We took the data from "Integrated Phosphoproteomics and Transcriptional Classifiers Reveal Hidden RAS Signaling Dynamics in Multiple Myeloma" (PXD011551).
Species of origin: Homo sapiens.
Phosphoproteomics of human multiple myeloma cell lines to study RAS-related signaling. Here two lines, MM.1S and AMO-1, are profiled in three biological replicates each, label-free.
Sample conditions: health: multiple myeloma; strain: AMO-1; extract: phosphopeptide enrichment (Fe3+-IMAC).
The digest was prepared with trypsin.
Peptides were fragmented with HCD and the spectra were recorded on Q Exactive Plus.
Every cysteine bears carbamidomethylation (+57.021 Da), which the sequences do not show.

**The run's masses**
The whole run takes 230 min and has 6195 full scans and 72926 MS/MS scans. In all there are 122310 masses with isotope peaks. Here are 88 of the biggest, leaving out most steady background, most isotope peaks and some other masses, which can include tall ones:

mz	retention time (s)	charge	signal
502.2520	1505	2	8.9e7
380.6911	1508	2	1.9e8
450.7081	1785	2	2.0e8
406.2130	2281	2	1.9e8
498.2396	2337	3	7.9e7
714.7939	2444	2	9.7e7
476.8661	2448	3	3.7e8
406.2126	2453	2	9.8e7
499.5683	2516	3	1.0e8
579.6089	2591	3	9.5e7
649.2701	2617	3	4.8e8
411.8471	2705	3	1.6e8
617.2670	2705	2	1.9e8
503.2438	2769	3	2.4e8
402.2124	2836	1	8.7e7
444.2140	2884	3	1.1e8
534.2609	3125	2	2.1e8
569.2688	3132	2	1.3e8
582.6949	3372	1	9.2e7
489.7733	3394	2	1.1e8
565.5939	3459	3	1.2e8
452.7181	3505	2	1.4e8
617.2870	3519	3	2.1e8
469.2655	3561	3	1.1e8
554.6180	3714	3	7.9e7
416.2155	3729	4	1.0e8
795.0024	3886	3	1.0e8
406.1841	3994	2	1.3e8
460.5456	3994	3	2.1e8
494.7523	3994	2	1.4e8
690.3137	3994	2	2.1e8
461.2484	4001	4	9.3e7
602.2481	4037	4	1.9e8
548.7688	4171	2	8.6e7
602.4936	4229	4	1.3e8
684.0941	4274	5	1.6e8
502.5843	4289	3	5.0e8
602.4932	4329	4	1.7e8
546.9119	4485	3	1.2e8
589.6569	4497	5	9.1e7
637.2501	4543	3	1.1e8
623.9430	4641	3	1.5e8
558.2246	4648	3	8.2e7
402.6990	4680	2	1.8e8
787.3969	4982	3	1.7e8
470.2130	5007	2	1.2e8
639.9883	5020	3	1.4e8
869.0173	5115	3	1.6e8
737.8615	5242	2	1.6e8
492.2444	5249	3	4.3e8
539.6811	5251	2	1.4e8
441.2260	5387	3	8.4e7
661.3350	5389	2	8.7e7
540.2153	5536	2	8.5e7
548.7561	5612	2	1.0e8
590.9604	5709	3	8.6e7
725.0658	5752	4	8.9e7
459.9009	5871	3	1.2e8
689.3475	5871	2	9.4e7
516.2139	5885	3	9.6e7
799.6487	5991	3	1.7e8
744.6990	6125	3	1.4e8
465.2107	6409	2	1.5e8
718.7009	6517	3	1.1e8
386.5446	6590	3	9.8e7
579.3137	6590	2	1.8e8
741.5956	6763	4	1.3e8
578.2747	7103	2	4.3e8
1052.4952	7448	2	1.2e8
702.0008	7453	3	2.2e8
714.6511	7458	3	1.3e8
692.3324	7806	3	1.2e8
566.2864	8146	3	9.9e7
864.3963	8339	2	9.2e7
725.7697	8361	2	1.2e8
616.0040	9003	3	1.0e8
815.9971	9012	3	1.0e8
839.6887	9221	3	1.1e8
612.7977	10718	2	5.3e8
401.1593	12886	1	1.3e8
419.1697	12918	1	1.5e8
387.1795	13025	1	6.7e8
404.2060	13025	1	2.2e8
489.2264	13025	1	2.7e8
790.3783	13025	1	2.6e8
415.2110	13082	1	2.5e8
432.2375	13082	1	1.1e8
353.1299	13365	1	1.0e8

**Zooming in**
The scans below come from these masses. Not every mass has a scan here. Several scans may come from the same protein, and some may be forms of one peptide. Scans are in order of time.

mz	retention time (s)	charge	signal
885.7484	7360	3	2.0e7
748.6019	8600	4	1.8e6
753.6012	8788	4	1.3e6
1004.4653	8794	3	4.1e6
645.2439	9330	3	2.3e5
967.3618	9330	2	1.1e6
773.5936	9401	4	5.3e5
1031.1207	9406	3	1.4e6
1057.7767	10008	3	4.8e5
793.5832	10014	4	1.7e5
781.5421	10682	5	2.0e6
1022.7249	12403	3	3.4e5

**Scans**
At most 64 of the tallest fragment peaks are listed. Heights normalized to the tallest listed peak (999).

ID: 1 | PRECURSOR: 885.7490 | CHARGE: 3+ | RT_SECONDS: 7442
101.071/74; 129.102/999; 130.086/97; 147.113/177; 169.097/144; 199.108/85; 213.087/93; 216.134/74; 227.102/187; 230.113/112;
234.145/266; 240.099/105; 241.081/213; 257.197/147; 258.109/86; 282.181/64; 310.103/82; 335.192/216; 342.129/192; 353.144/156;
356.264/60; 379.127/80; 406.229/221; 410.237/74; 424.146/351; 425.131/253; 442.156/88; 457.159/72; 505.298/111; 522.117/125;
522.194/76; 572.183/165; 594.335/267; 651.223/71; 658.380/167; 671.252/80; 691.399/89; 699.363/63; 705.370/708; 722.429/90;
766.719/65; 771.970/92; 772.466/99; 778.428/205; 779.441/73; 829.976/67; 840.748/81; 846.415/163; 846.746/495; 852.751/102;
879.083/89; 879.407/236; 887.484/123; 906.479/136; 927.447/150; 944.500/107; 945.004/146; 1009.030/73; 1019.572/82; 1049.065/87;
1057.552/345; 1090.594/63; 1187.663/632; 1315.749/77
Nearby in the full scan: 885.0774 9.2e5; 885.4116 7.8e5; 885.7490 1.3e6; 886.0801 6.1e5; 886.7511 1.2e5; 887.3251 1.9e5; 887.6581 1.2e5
Best match: no peptide assigned

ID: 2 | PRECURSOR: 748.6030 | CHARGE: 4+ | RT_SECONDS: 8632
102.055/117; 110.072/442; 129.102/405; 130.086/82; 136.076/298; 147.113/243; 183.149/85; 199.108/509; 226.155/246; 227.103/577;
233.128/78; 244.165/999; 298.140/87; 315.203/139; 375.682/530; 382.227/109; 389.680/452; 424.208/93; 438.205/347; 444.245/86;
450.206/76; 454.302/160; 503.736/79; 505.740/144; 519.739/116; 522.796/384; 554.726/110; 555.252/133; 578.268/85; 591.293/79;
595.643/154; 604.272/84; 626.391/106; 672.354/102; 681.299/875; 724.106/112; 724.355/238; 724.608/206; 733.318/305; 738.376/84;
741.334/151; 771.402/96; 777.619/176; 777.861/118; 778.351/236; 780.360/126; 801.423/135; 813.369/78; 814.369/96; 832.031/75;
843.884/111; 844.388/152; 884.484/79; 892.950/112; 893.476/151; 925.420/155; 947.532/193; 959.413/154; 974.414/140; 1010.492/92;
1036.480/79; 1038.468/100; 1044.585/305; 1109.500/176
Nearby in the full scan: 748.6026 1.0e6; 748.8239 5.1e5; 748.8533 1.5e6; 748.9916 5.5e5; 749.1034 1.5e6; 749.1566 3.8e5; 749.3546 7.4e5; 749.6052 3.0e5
Best match: YREYS[+79.9663]PPYAPSHQQYPPSHATPLPK
Estimated confidence: 0.99
Competing matches: none close
Protein: Zinc finger CCCH domain-containing protein 4 (ZC3H4, Q9UPT8)
Interpreted peaks: 102.055 (Imm-E) | 110.072 (Imm-H) | 129.102 (y1-H2O) | 130.086 (y1-NH3) | 136.076 (Imm-Y) | 147.113 (y1) | 199.108 (internal TP) | 226.155 (y2-H2O) | 244.165 (y2) | 382.227 (y7²⁺) | 389.680 (b6-H3PO4²⁺) | 438.205 (b7-H3PO4²⁺) | 454.302 (y4) | 519.739 (b8-H3PO4²⁺) | 522.796 (y10²⁺) | 555.252 (b9-H3PO4²⁺) | 578.268 (internal PSHQQ) | 591.293 (internal PPSHAT) | 595.643 (y16³⁺) | 626.391 (y6) | 681.299 (b5-H3PO4) | 724.106 (precursor-H3PO4⁴⁺) | 724.355 (precursor-H3PO4⁴⁺ M+1) | 724.608 (precursor-H3PO4⁴⁺ M+2) | 738.376 (y20³⁺) | 741.334 (internal PSHQQY) | 778.351 (b6-H3PO4) | 843.884 (b14-H3PO4²⁺) | 844.388 (b14-H3PO4²⁺ M+1) | 892.950 (y16²⁺) | 925.420 (b15-H3PO4²⁺) | 947.532 (y9) | 974.414 (b15²⁺) | 1038.468 (b8-H3PO4) | 1044.585 (y10) | 1109.500 (b9-H3PO4)

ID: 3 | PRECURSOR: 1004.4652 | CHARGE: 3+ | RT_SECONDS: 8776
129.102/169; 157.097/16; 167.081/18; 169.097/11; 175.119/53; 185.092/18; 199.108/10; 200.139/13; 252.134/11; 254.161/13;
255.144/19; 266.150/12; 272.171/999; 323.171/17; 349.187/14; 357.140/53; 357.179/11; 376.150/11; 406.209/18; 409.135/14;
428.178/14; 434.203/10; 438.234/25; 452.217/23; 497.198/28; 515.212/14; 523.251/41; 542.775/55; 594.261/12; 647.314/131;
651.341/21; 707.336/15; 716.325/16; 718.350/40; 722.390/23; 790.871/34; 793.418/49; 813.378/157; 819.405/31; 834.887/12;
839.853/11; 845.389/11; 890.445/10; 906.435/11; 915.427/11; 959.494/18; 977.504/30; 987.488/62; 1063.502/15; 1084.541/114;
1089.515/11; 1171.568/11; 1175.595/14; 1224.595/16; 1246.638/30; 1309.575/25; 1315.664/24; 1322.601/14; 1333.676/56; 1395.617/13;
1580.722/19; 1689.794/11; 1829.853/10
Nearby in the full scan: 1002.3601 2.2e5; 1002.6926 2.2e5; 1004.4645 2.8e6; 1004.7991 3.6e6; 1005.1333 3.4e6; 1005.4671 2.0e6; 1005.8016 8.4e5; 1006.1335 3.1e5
Best match: AAKPGPAEAPSPTASPSGDAS[+79.9663]PPATAPYDPR
Estimated confidence: 0.80
Competing matches: AAKPGPAEAPSPTASPS[+79.9663]GDASPPATAPYDPR 0.20
These differ only in where the modification sits.
Protein: Zinc finger CCCH domain-containing protein 4 (ZC3H4, Q9UPT8)
Interpreted peaks for the leading candidate: 157.097 (internal PS-CO) | 167.081 (internal PS-H2O) | 169.097 (internal PA) | 175.119 (y1) | 185.092 (internal PS) | 199.108 (internal PT) | 200.139 (internal AK) | 252.134 (internal PGP) | 254.161 (y2-H2O) | 255.144 (y2-NH3) | 266.150 (internal PPA) | 272.171 (y2) | 323.171 (internal PGPA) | 357.140 (internal PSGD) | 357.179 (internal SPTA) | 376.150 (internal PYD) | 428.178 (internal PSGDA) | 438.234 (internal PPATA) | 452.217 (internal PGPAE) | 523.251 (internal PGPAEA) | 542.775 (y10²⁺) | 647.314 (y5) | 718.350 (y6) | 722.390 (b8) | 790.871 (y16-H3PO4²⁺) | 793.418 (b9) | 819.405 (y7) | 839.853 (y16²⁺) | 890.445 (y8) | 915.427 (b21-H3PO4²⁺) | 959.494 (b11-H2O) | 977.504 (b11) | 987.488 (y9) | 1084.541 (y10) | 1175.595 (b13) | 1224.595 (y12-H3PO4) | 1246.638 (b14) | 1315.664 (b15-H2O) | 1333.676 (b15) | 1580.722 (y16-H3PO4) | 1689.794 (b19) | 1829.853 (b21-H3PO4)

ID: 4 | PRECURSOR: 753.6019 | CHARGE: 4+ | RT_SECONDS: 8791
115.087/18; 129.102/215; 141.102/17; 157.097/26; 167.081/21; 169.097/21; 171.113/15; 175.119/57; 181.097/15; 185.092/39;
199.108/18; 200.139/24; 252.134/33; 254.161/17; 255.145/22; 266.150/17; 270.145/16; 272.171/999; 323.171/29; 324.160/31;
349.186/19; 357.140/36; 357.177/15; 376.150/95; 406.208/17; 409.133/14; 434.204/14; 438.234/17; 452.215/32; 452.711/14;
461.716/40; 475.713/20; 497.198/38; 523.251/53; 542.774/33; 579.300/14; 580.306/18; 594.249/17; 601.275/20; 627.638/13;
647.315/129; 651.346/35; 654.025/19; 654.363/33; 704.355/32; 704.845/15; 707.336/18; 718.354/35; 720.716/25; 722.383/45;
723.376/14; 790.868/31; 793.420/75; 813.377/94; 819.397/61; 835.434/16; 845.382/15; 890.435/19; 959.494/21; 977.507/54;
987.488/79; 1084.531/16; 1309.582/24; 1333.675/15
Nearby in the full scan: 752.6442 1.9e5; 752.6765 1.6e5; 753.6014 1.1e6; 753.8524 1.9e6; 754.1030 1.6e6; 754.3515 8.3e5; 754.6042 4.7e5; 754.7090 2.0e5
Best match: AAKPGPAEAPSPTASPSGDAS[+79.9663]PPATAPYDPR
Estimated confidence: 0.70
Competing matches: AAKPGPAEAPSPTASPS[+79.9663]GDASPPATAPYDPR 0.15; something else 0.15
These differ only in where the modification sits.
Protein: Zinc finger CCCH domain-containing protein 4 (ZC3H4, Q9UPT8)
Interpreted peaks for the leading candidate: 115.087 (a2) | 141.102 (internal PA-CO) | 157.097 (internal PS-CO) | 167.081 (internal PS-H2O) | 169.097 (internal PA) | 171.113 (internal PT-CO) | 175.119 (y1) | 181.097 (internal PT-H2O) | 185.092 (internal PS) | 199.108 (internal PT) | 200.139 (internal AK) | 252.134 (internal PGP) | 254.161 (y2-H2O) | 255.145 (y2-NH3) | 266.150 (internal PPA) | 270.145 (internal PTA) | 272.171 (y2) | 323.171 (internal PGPA) | 324.160 (y5²⁺) | 357.140 (internal PSGD) | 357.177 (internal SPTA) | 376.150 (internal PYD) | 438.234 (internal PPATA) | 452.215 (internal PGPAE) | 523.251 (internal PGPAEA) | 542.774 (y10²⁺) | 579.300 (b13-H2O²⁺) | 647.315 (y5) | 718.354 (y6) | 722.383 (b8) | 790.868 (y16-H3PO4²⁺) | 793.420 (b9) | 819.397 (y7) | 890.435 (y8) | 959.494 (b11-H2O) | 977.507 (b11) | 987.488 (y9) | 1084.531 (y10) | 1333.675 (b15)

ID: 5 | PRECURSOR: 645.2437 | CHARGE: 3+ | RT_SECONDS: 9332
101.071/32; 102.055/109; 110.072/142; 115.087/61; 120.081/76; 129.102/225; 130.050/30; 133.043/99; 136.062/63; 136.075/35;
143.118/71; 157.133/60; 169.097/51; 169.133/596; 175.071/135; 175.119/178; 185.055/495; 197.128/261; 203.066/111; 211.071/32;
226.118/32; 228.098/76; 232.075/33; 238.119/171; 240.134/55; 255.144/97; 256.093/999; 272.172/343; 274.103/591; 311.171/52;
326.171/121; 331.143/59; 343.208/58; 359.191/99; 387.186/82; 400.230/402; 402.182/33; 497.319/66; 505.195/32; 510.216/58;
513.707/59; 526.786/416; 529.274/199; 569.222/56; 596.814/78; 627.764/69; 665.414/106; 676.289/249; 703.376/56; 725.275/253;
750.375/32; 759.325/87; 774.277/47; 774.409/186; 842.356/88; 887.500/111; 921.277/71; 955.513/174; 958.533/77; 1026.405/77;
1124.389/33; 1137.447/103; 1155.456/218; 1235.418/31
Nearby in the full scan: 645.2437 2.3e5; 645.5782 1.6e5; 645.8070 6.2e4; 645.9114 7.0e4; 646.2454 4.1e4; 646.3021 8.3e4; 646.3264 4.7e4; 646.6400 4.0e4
Best match: DSAIPVES[+79.9663]DT[+79.9663]DDEGAPR
Estimated confidence: 0.99
Competing matches: none close
Protein: 60S ribosomal export protein NMD3 (NMD3, Q96D46)
Interpreted peaks: 102.055 (Imm-E) | 169.097 (internal AP) | 169.133 (internal PV-CO) | 175.071 (a2) | 175.119 (y1) | 185.055 (b2-H2O) | 197.128 (internal PV) | 203.066 (b2) | 226.118 (internal GAP) | 255.144 (y2-NH3) | 256.093 (b3-H2O) | 272.172 (y2) | 274.103 (b3) | 326.171 (internal PVE) | 343.208 (y3) | 359.191 (a4) | 387.186 (b4) | 400.230 (y4) | 529.274 (y5) | 725.275 (y13-H3PO4²⁺) | 759.325 (y7) | 842.356 (y8-H3PO4) | 1124.389 (y10-H3PO4)

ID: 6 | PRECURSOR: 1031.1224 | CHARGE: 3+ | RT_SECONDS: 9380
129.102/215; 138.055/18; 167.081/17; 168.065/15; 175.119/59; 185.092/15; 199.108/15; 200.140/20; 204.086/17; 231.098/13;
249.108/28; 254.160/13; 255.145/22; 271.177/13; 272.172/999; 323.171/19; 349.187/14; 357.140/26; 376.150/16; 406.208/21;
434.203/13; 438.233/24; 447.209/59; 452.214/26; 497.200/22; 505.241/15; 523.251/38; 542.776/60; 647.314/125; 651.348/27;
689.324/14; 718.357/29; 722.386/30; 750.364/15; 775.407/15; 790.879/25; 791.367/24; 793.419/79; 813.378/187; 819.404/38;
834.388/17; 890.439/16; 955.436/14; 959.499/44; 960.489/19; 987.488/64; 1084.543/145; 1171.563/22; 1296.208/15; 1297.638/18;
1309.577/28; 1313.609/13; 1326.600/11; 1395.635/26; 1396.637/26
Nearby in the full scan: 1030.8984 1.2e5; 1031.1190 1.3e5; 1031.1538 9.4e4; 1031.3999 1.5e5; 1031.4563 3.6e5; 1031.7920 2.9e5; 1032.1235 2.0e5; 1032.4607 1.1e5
Best match: AAKPGPAEAPS[+79.9663]PTAS[+79.9663]PSGDASPPATAPYDPR
Estimated confidence: 0.60
Competing matches: AAKPGPAEAPS[+79.9663]PTASPSGDAS[+79.9663]PPATAPYDPR 0.20; AAKPGPAEAPS[+79.9663]PTASPS[+79.9663]GDASPPATAPYDPR 0.10
These differ only in where the modification sits.
Protein: Zinc finger CCCH domain-containing protein 4 (ZC3H4, Q9UPT8)
Interpreted peaks for the leading candidate: 167.081 (internal PS-H2O) | 175.119 (y1) | 185.092 (internal PS) | 199.108 (internal PT) | 200.140 (internal AK) | 254.160 (y2-H2O) | 255.145 (y2-NH3) | 271.177 (b3) | 272.172 (y2) | 323.171 (internal PGPA) | 357.140 (internal PSGD) | 376.150 (internal PYD) | 438.233 (internal PPATA) | 452.214 (internal PGPAE) | 523.251 (internal PGPAEA) | 542.776 (y10²⁺) | 647.314 (y5) | 718.357 (y6) | 722.386 (b8) | 775.407 (b9-H2O) | 790.879 (y16-H2O²⁺) | 791.367 (y16-NH3²⁺) | 793.419 (b9) | 819.404 (y7) | 834.388 (y17-H3PO4²⁺) | 890.439 (y8) | 959.499 (b11-H3PO4) | 987.488 (y9) | 1084.543 (y10) | 1171.563 (y11) | 1309.577 (b14-NH3) | 1326.600 (b14) | 1395.635 (b15-H3PO4) | 1396.637 (y14-H2O)

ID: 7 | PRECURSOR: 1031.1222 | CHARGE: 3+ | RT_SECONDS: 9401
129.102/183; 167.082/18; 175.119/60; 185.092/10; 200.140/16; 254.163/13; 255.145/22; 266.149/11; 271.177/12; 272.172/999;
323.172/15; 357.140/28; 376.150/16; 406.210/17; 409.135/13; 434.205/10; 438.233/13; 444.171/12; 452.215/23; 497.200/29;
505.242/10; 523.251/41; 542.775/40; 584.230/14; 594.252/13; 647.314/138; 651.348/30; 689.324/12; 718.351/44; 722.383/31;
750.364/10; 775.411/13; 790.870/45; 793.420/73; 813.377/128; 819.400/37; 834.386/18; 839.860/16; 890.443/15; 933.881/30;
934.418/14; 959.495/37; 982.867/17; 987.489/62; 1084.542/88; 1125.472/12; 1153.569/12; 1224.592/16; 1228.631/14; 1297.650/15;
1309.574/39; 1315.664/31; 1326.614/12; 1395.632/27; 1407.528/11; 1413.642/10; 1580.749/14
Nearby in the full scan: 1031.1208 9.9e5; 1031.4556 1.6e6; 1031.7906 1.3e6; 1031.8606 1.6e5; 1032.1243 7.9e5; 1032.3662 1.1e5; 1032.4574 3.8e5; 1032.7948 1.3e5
Best match: AAKPGPAEAPS[+79.9663]PTASPSGDAS[+79.9663]PPATAPYDPR
Estimated confidence: 0.90
Competing matches: none close
Protein: Zinc finger CCCH domain-containing protein 4 (ZC3H4, Q9UPT8)
Interpreted peaks: 167.082 (internal SP-H2O) | 175.119 (y1) | 185.092 (internal SP) | 200.140 (internal AK) | 254.163 (y2-H2O) | 255.145 (y2-NH3) | 266.149 (internal PPA) | 271.177 (b3) | 272.172 (y2) | 323.172 (internal PGPA) | 357.140 (internal PSGD) | 376.150 (internal PYD) | 438.233 (internal PPATA) | 452.215 (internal PGPAE) | 523.251 (internal PGPAEA) | 542.775 (y10²⁺) | 647.314 (y5) | 718.351 (y6) | 722.383 (b8) | 775.411 (b9-H2O) | 790.870 (y16-H3PO4²⁺) | 793.420 (b9) | 819.400 (y7) | 834.386 (y17-H3PO4²⁺) | 839.860 (y16²⁺) | 890.443 (y8) | 959.495 (b11-H3PO4) | 987.489 (y9) | 1084.542 (y10) | 1153.569 (y11-H3PO4) | 1224.592 (y12-H3PO4) | 1228.631 (b14-H3PO4) | 1309.574 (b14-NH3) | 1315.664 (b15-H3PO4) | 1326.614 (b14) | 1395.632 (b15-H2O) | 1413.642 (b15)

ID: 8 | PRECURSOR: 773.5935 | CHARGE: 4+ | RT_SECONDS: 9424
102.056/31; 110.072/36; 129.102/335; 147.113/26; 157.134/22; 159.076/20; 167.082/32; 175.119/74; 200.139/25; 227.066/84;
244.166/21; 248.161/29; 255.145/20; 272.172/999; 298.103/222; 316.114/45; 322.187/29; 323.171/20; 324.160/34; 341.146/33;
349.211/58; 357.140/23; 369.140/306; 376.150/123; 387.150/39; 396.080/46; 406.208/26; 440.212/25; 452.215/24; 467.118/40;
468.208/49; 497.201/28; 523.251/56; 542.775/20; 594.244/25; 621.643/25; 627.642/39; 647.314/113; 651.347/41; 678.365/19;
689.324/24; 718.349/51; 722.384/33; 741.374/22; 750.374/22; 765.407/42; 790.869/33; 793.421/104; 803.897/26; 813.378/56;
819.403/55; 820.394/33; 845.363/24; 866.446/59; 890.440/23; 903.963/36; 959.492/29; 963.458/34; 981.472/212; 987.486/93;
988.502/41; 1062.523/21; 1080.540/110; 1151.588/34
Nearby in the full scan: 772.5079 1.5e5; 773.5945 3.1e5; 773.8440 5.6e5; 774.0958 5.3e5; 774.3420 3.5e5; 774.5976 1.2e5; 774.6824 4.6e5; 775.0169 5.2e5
Best match: AAKPGPAEAPS[+79.9663]PTASPSGDAS[+79.9663]PPATAPYDPR
Estimated confidence: 0.40
Competing matches: AAKPGPAEAPSPTAS[+79.9663]PSGDAS[+79.9663]PPATAPYDPR 0.35; something else 0.25
These differ only in where the modification sits.
Protein: Zinc finger CCCH domain-containing protein 4 (ZC3H4, Q9UPT8), if the peptide is right
Interpreted peaks for the leading candidate: 102.056 (Imm-E) | 175.119 (y1) | 255.145 (y2-NH3) | 272.172 (y2) | 323.171 (internal PGPA) | 324.160 (y5²⁺) | 357.140 (internal PSGD) | 376.150 (internal PYD) | 452.215 (internal PGPAE) | 523.251 (internal PGPAEA) | 542.775 (y10²⁺) | 647.314 (y5) | 718.349 (y6) | 722.384 (b8) | 750.374 (b17-H3PO4²⁺) | 793.421 (b9) | 819.403 (y7) | 890.440 (y8) | 959.492 (b11-H3PO4) | 987.486 (y9)

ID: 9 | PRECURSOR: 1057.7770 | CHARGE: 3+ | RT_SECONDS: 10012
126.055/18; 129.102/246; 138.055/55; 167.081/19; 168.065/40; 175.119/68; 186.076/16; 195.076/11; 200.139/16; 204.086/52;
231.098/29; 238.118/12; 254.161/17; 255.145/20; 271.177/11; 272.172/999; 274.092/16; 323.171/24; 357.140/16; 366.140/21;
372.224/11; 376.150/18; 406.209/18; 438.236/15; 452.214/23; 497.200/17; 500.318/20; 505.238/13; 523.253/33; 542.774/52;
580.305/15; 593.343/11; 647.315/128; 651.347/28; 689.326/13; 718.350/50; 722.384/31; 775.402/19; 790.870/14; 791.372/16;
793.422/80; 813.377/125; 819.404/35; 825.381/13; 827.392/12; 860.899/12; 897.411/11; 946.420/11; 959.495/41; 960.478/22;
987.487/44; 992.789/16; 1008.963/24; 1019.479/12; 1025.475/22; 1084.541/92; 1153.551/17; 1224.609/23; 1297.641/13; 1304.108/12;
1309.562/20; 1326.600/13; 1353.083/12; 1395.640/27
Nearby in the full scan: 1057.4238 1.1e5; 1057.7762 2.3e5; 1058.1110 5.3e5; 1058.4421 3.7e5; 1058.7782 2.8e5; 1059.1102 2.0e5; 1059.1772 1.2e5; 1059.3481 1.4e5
Relative to scan 7, the neutral mass is about 79.96 Da heavier. The peaks in common include that scan's y1, y2, y5, y6, y7, y9, y10 and y10²⁺.
Best match: AAKPGPAEAPS[+79.9663]PTAS[+79.9663]PSGDAS[+79.9663]PPATAPYDPR
Estimated confidence: 0.85
Competing matches: AAKPGPAEAPSPT[+79.9663]AS[+79.9663]PSGDAS[+79.9663]PPATAPYDPR 0.05
These differ only in where the modification sits.
Protein: Zinc finger CCCH domain-containing protein 4 (ZC3H4, Q9UPT8)
Interpreted peaks for the leading candidate: 175.119 (y1) | 200.139 (internal AK) | 254.161 (y2-H2O) | 255.145 (y2-NH3) | 271.177 (b3) | 272.172 (y2) | 323.171 (internal PGPA) | 357.140 (internal PSGD) | 376.150 (internal PYD) | 438.236 (internal PPATA) | 452.214 (internal PGPAE) | 523.253 (internal PGPAEA) | 542.774 (y10²⁺) | 593.343 (b7) | 647.315 (y5) | 718.350 (y6) | 722.384 (b8) | 775.402 (b9-H2O) | 790.870 (y16-H3PO4²⁺) | 791.372 (y16-H3PO4²⁺ M+1) | 793.422 (b9) | 819.404 (y7) | 959.495 (b11-H3PO4) | 987.487 (y9) | 1084.541 (y10) | 1153.551 (y11-H3PO4) | 1224.609 (y12-H3PO4) | 1326.600 (b14) | 1395.640 (b15-H3PO4)

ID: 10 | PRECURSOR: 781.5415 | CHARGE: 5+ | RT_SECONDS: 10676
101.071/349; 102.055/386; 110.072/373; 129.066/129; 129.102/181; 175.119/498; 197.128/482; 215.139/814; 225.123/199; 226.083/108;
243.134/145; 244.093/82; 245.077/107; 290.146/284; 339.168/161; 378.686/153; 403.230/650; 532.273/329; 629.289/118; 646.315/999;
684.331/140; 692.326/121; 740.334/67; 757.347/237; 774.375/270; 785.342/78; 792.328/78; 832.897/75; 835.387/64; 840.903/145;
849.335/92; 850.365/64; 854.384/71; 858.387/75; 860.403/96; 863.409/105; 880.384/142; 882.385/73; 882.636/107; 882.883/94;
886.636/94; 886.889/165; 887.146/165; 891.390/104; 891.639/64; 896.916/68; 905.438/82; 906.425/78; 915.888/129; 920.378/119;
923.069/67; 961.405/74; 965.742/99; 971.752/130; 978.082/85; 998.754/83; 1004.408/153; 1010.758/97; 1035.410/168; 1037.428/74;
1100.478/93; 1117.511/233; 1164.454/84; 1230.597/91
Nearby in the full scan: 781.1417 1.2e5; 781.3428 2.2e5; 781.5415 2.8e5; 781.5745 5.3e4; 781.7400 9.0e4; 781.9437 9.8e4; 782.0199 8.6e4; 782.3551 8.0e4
Best match: ELNSNHDGADETS[+79.9663]EKEQQEAIEHIDEVQNEIDR picked at isotope +2
Estimated confidence: 0.50
Competing matches: ELNS[+79.9663]NHDGADETSEKEQQEAIEHIDEVQNEIDR picked at isotope +2 0.20; ELNSNHDGADET[+79.9663]SEKEQQEAIEHIDEVQNEIDR picked at isotope +2 0.20
These differ only in where the modification sits.
Protein: Isoform 2 of Protein SET (SET, Q01105-2)
Interpreted peaks for the leading candidate: 101.071 (Imm-Q) | 102.055 (a1) | 110.072 (Imm-H) | 129.066 (internal GA) | 175.119 (y1) | 215.139 (a2) | 225.123 (b2-H2O) | 226.083 (internal NE-H2O) | 243.134 (b2) | 244.093 (internal NE) | 245.077 (internal DE) | 290.146 (y2) | 339.168 (b3-H2O) | 378.686 (y6-H2O²⁺) | 403.230 (y3) | 532.273 (y4) | 629.289 (y5-NH3) | 646.315 (y5) | 684.331 (y11²⁺) | 740.334 (y12-NH3²⁺) | 757.347 (y6-NH3) | 774.375 (y6) | 792.328 (b7-H2O) | 896.916 (y15-NH3²⁺) | 905.438 (y15²⁺) | 920.378 (b9-H2O) | 1035.410 (b10-H2O) | 1100.478 (y9-NH3) | 1117.511 (y9) | 1164.454 (b11-H2O) | 1230.597 (y10)

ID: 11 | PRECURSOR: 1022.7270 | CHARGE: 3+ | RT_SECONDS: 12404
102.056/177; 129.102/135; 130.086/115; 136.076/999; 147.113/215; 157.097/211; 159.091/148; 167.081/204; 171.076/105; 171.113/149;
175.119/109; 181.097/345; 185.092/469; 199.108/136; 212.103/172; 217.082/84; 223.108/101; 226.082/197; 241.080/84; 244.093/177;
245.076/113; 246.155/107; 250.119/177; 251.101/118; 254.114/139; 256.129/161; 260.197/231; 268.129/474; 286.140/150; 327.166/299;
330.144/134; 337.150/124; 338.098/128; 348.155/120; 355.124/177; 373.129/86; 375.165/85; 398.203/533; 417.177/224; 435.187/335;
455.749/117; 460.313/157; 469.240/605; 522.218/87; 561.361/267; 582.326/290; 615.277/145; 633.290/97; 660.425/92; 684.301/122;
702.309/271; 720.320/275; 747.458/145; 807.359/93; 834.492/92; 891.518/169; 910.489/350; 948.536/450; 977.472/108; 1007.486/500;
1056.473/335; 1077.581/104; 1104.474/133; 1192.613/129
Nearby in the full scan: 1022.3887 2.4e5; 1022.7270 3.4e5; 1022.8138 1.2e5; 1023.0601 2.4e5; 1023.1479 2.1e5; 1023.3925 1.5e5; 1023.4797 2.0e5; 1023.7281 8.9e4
Best match: ENEEGDT[+79.9663]GNWYS[+79.9663]SDEDEGGSSVTSILK picked at isotope +1
Estimated confidence: 0.30
Competing matches: ENEEGDTGNWYS[+79.9663]S[+79.9663]DEDEGGSSVTSILK picked at isotope +1 0.25; ENEEGDT[+79.9663]GNWYSS[+79.9663]DEDEGGSSVTSILK picked at isotope +1 0.20; ENEEGDT[+79.9663]GNWY[+79.9663]SSDEDEGGSSVTSILK picked at isotope +1 0.10; something else 0.15
These differ only in where the modification sits.
Protein: Zinc finger CCCH domain-containing protein 4 (ZC3H4, Q9UPT8)
Interpreted peaks for the leading candidate: 102.056 (a1) | 129.102 (y1-H2O) | 130.086 (y1-NH3) | 136.076 (Imm-Y) | 147.113 (y1) | 159.091 (Imm-W) | 226.082 (b2-H2O) | 244.093 (b2) | 260.197 (y2) | 355.124 (b3-H2O) | 460.313 (y4) | 561.361 (y5) | 660.425 (y6) | 747.458 (y7) | 834.492 (y8) | 891.518 (y9) | 948.536 (y10) | 1077.581 (y11) | 1192.613 (y12)

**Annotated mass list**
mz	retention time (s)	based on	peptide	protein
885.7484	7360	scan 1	unlabelled	-
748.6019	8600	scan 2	YREYS[+79.9663]PPYAPSHQQYPPSHATPLPK	ZC3H4
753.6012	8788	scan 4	AAKPGPAEAPSPTASPSGDAS[+79.9663]PPATAPYDPR (site uncertain)	ZC3H4
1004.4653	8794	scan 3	AAKPGPAEAPSPTASPSGDAS[+79.9663]PPATAPYDPR (site uncertain)	ZC3H4
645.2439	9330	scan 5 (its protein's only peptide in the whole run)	DSAIPVES[+79.9663]DT[+79.9663]DDEGAPR	NMD3 (rests on one peptide)
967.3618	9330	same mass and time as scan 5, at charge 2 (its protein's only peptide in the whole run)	DSAIPVES[+79.9663]DT[+79.9663]DDEGAPR	NMD3 (rests on one peptide)
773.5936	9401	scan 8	AAKPGPAEAPS[+79.9663]PTASPSGDAS[+79.9663]PPATAPYDPR (only a guess)	ZC3H4, if the peptide is right
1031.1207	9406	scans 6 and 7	AAKPGPAEAPS[+79.9663]PTASPSGDAS[+79.9663]PPATAPYDPR	ZC3H4
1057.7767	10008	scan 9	AAKPGPAEAPS[+79.9663]PTAS[+79.9663]PSGDAS[+79.9663]PPATAPYDPR (site uncertain)	ZC3H4
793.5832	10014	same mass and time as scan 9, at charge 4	AAKPGPAEAPS[+79.9663]PTAS[+79.9663]PSGDAS[+79.9663]PPATAPYDPR (site uncertain)	ZC3H4
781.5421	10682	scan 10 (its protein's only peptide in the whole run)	ELNSNHDGADETS[+79.9663]EKEQQEAIEHIDEVQNEIDR picked at isotope +2 (site uncertain)	SET (rests on one peptide)
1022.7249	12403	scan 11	ENEEGDT[+79.9663]GNWYS[+79.9663]SDEDEGGSSVTSILK picked at isotope +1 (site uncertain)	ZC3H4

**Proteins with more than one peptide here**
- Scans 2, 3, 4, 6, 7, 9 and 11: 3 peptides of Zinc finger CCCH domain-containing protein 4 (ZC3H4, Q9UPT8). These scans cover residues 155-179, 796-822 and 1094-1124 of its 1303 residues. Scan 8 may belong here too.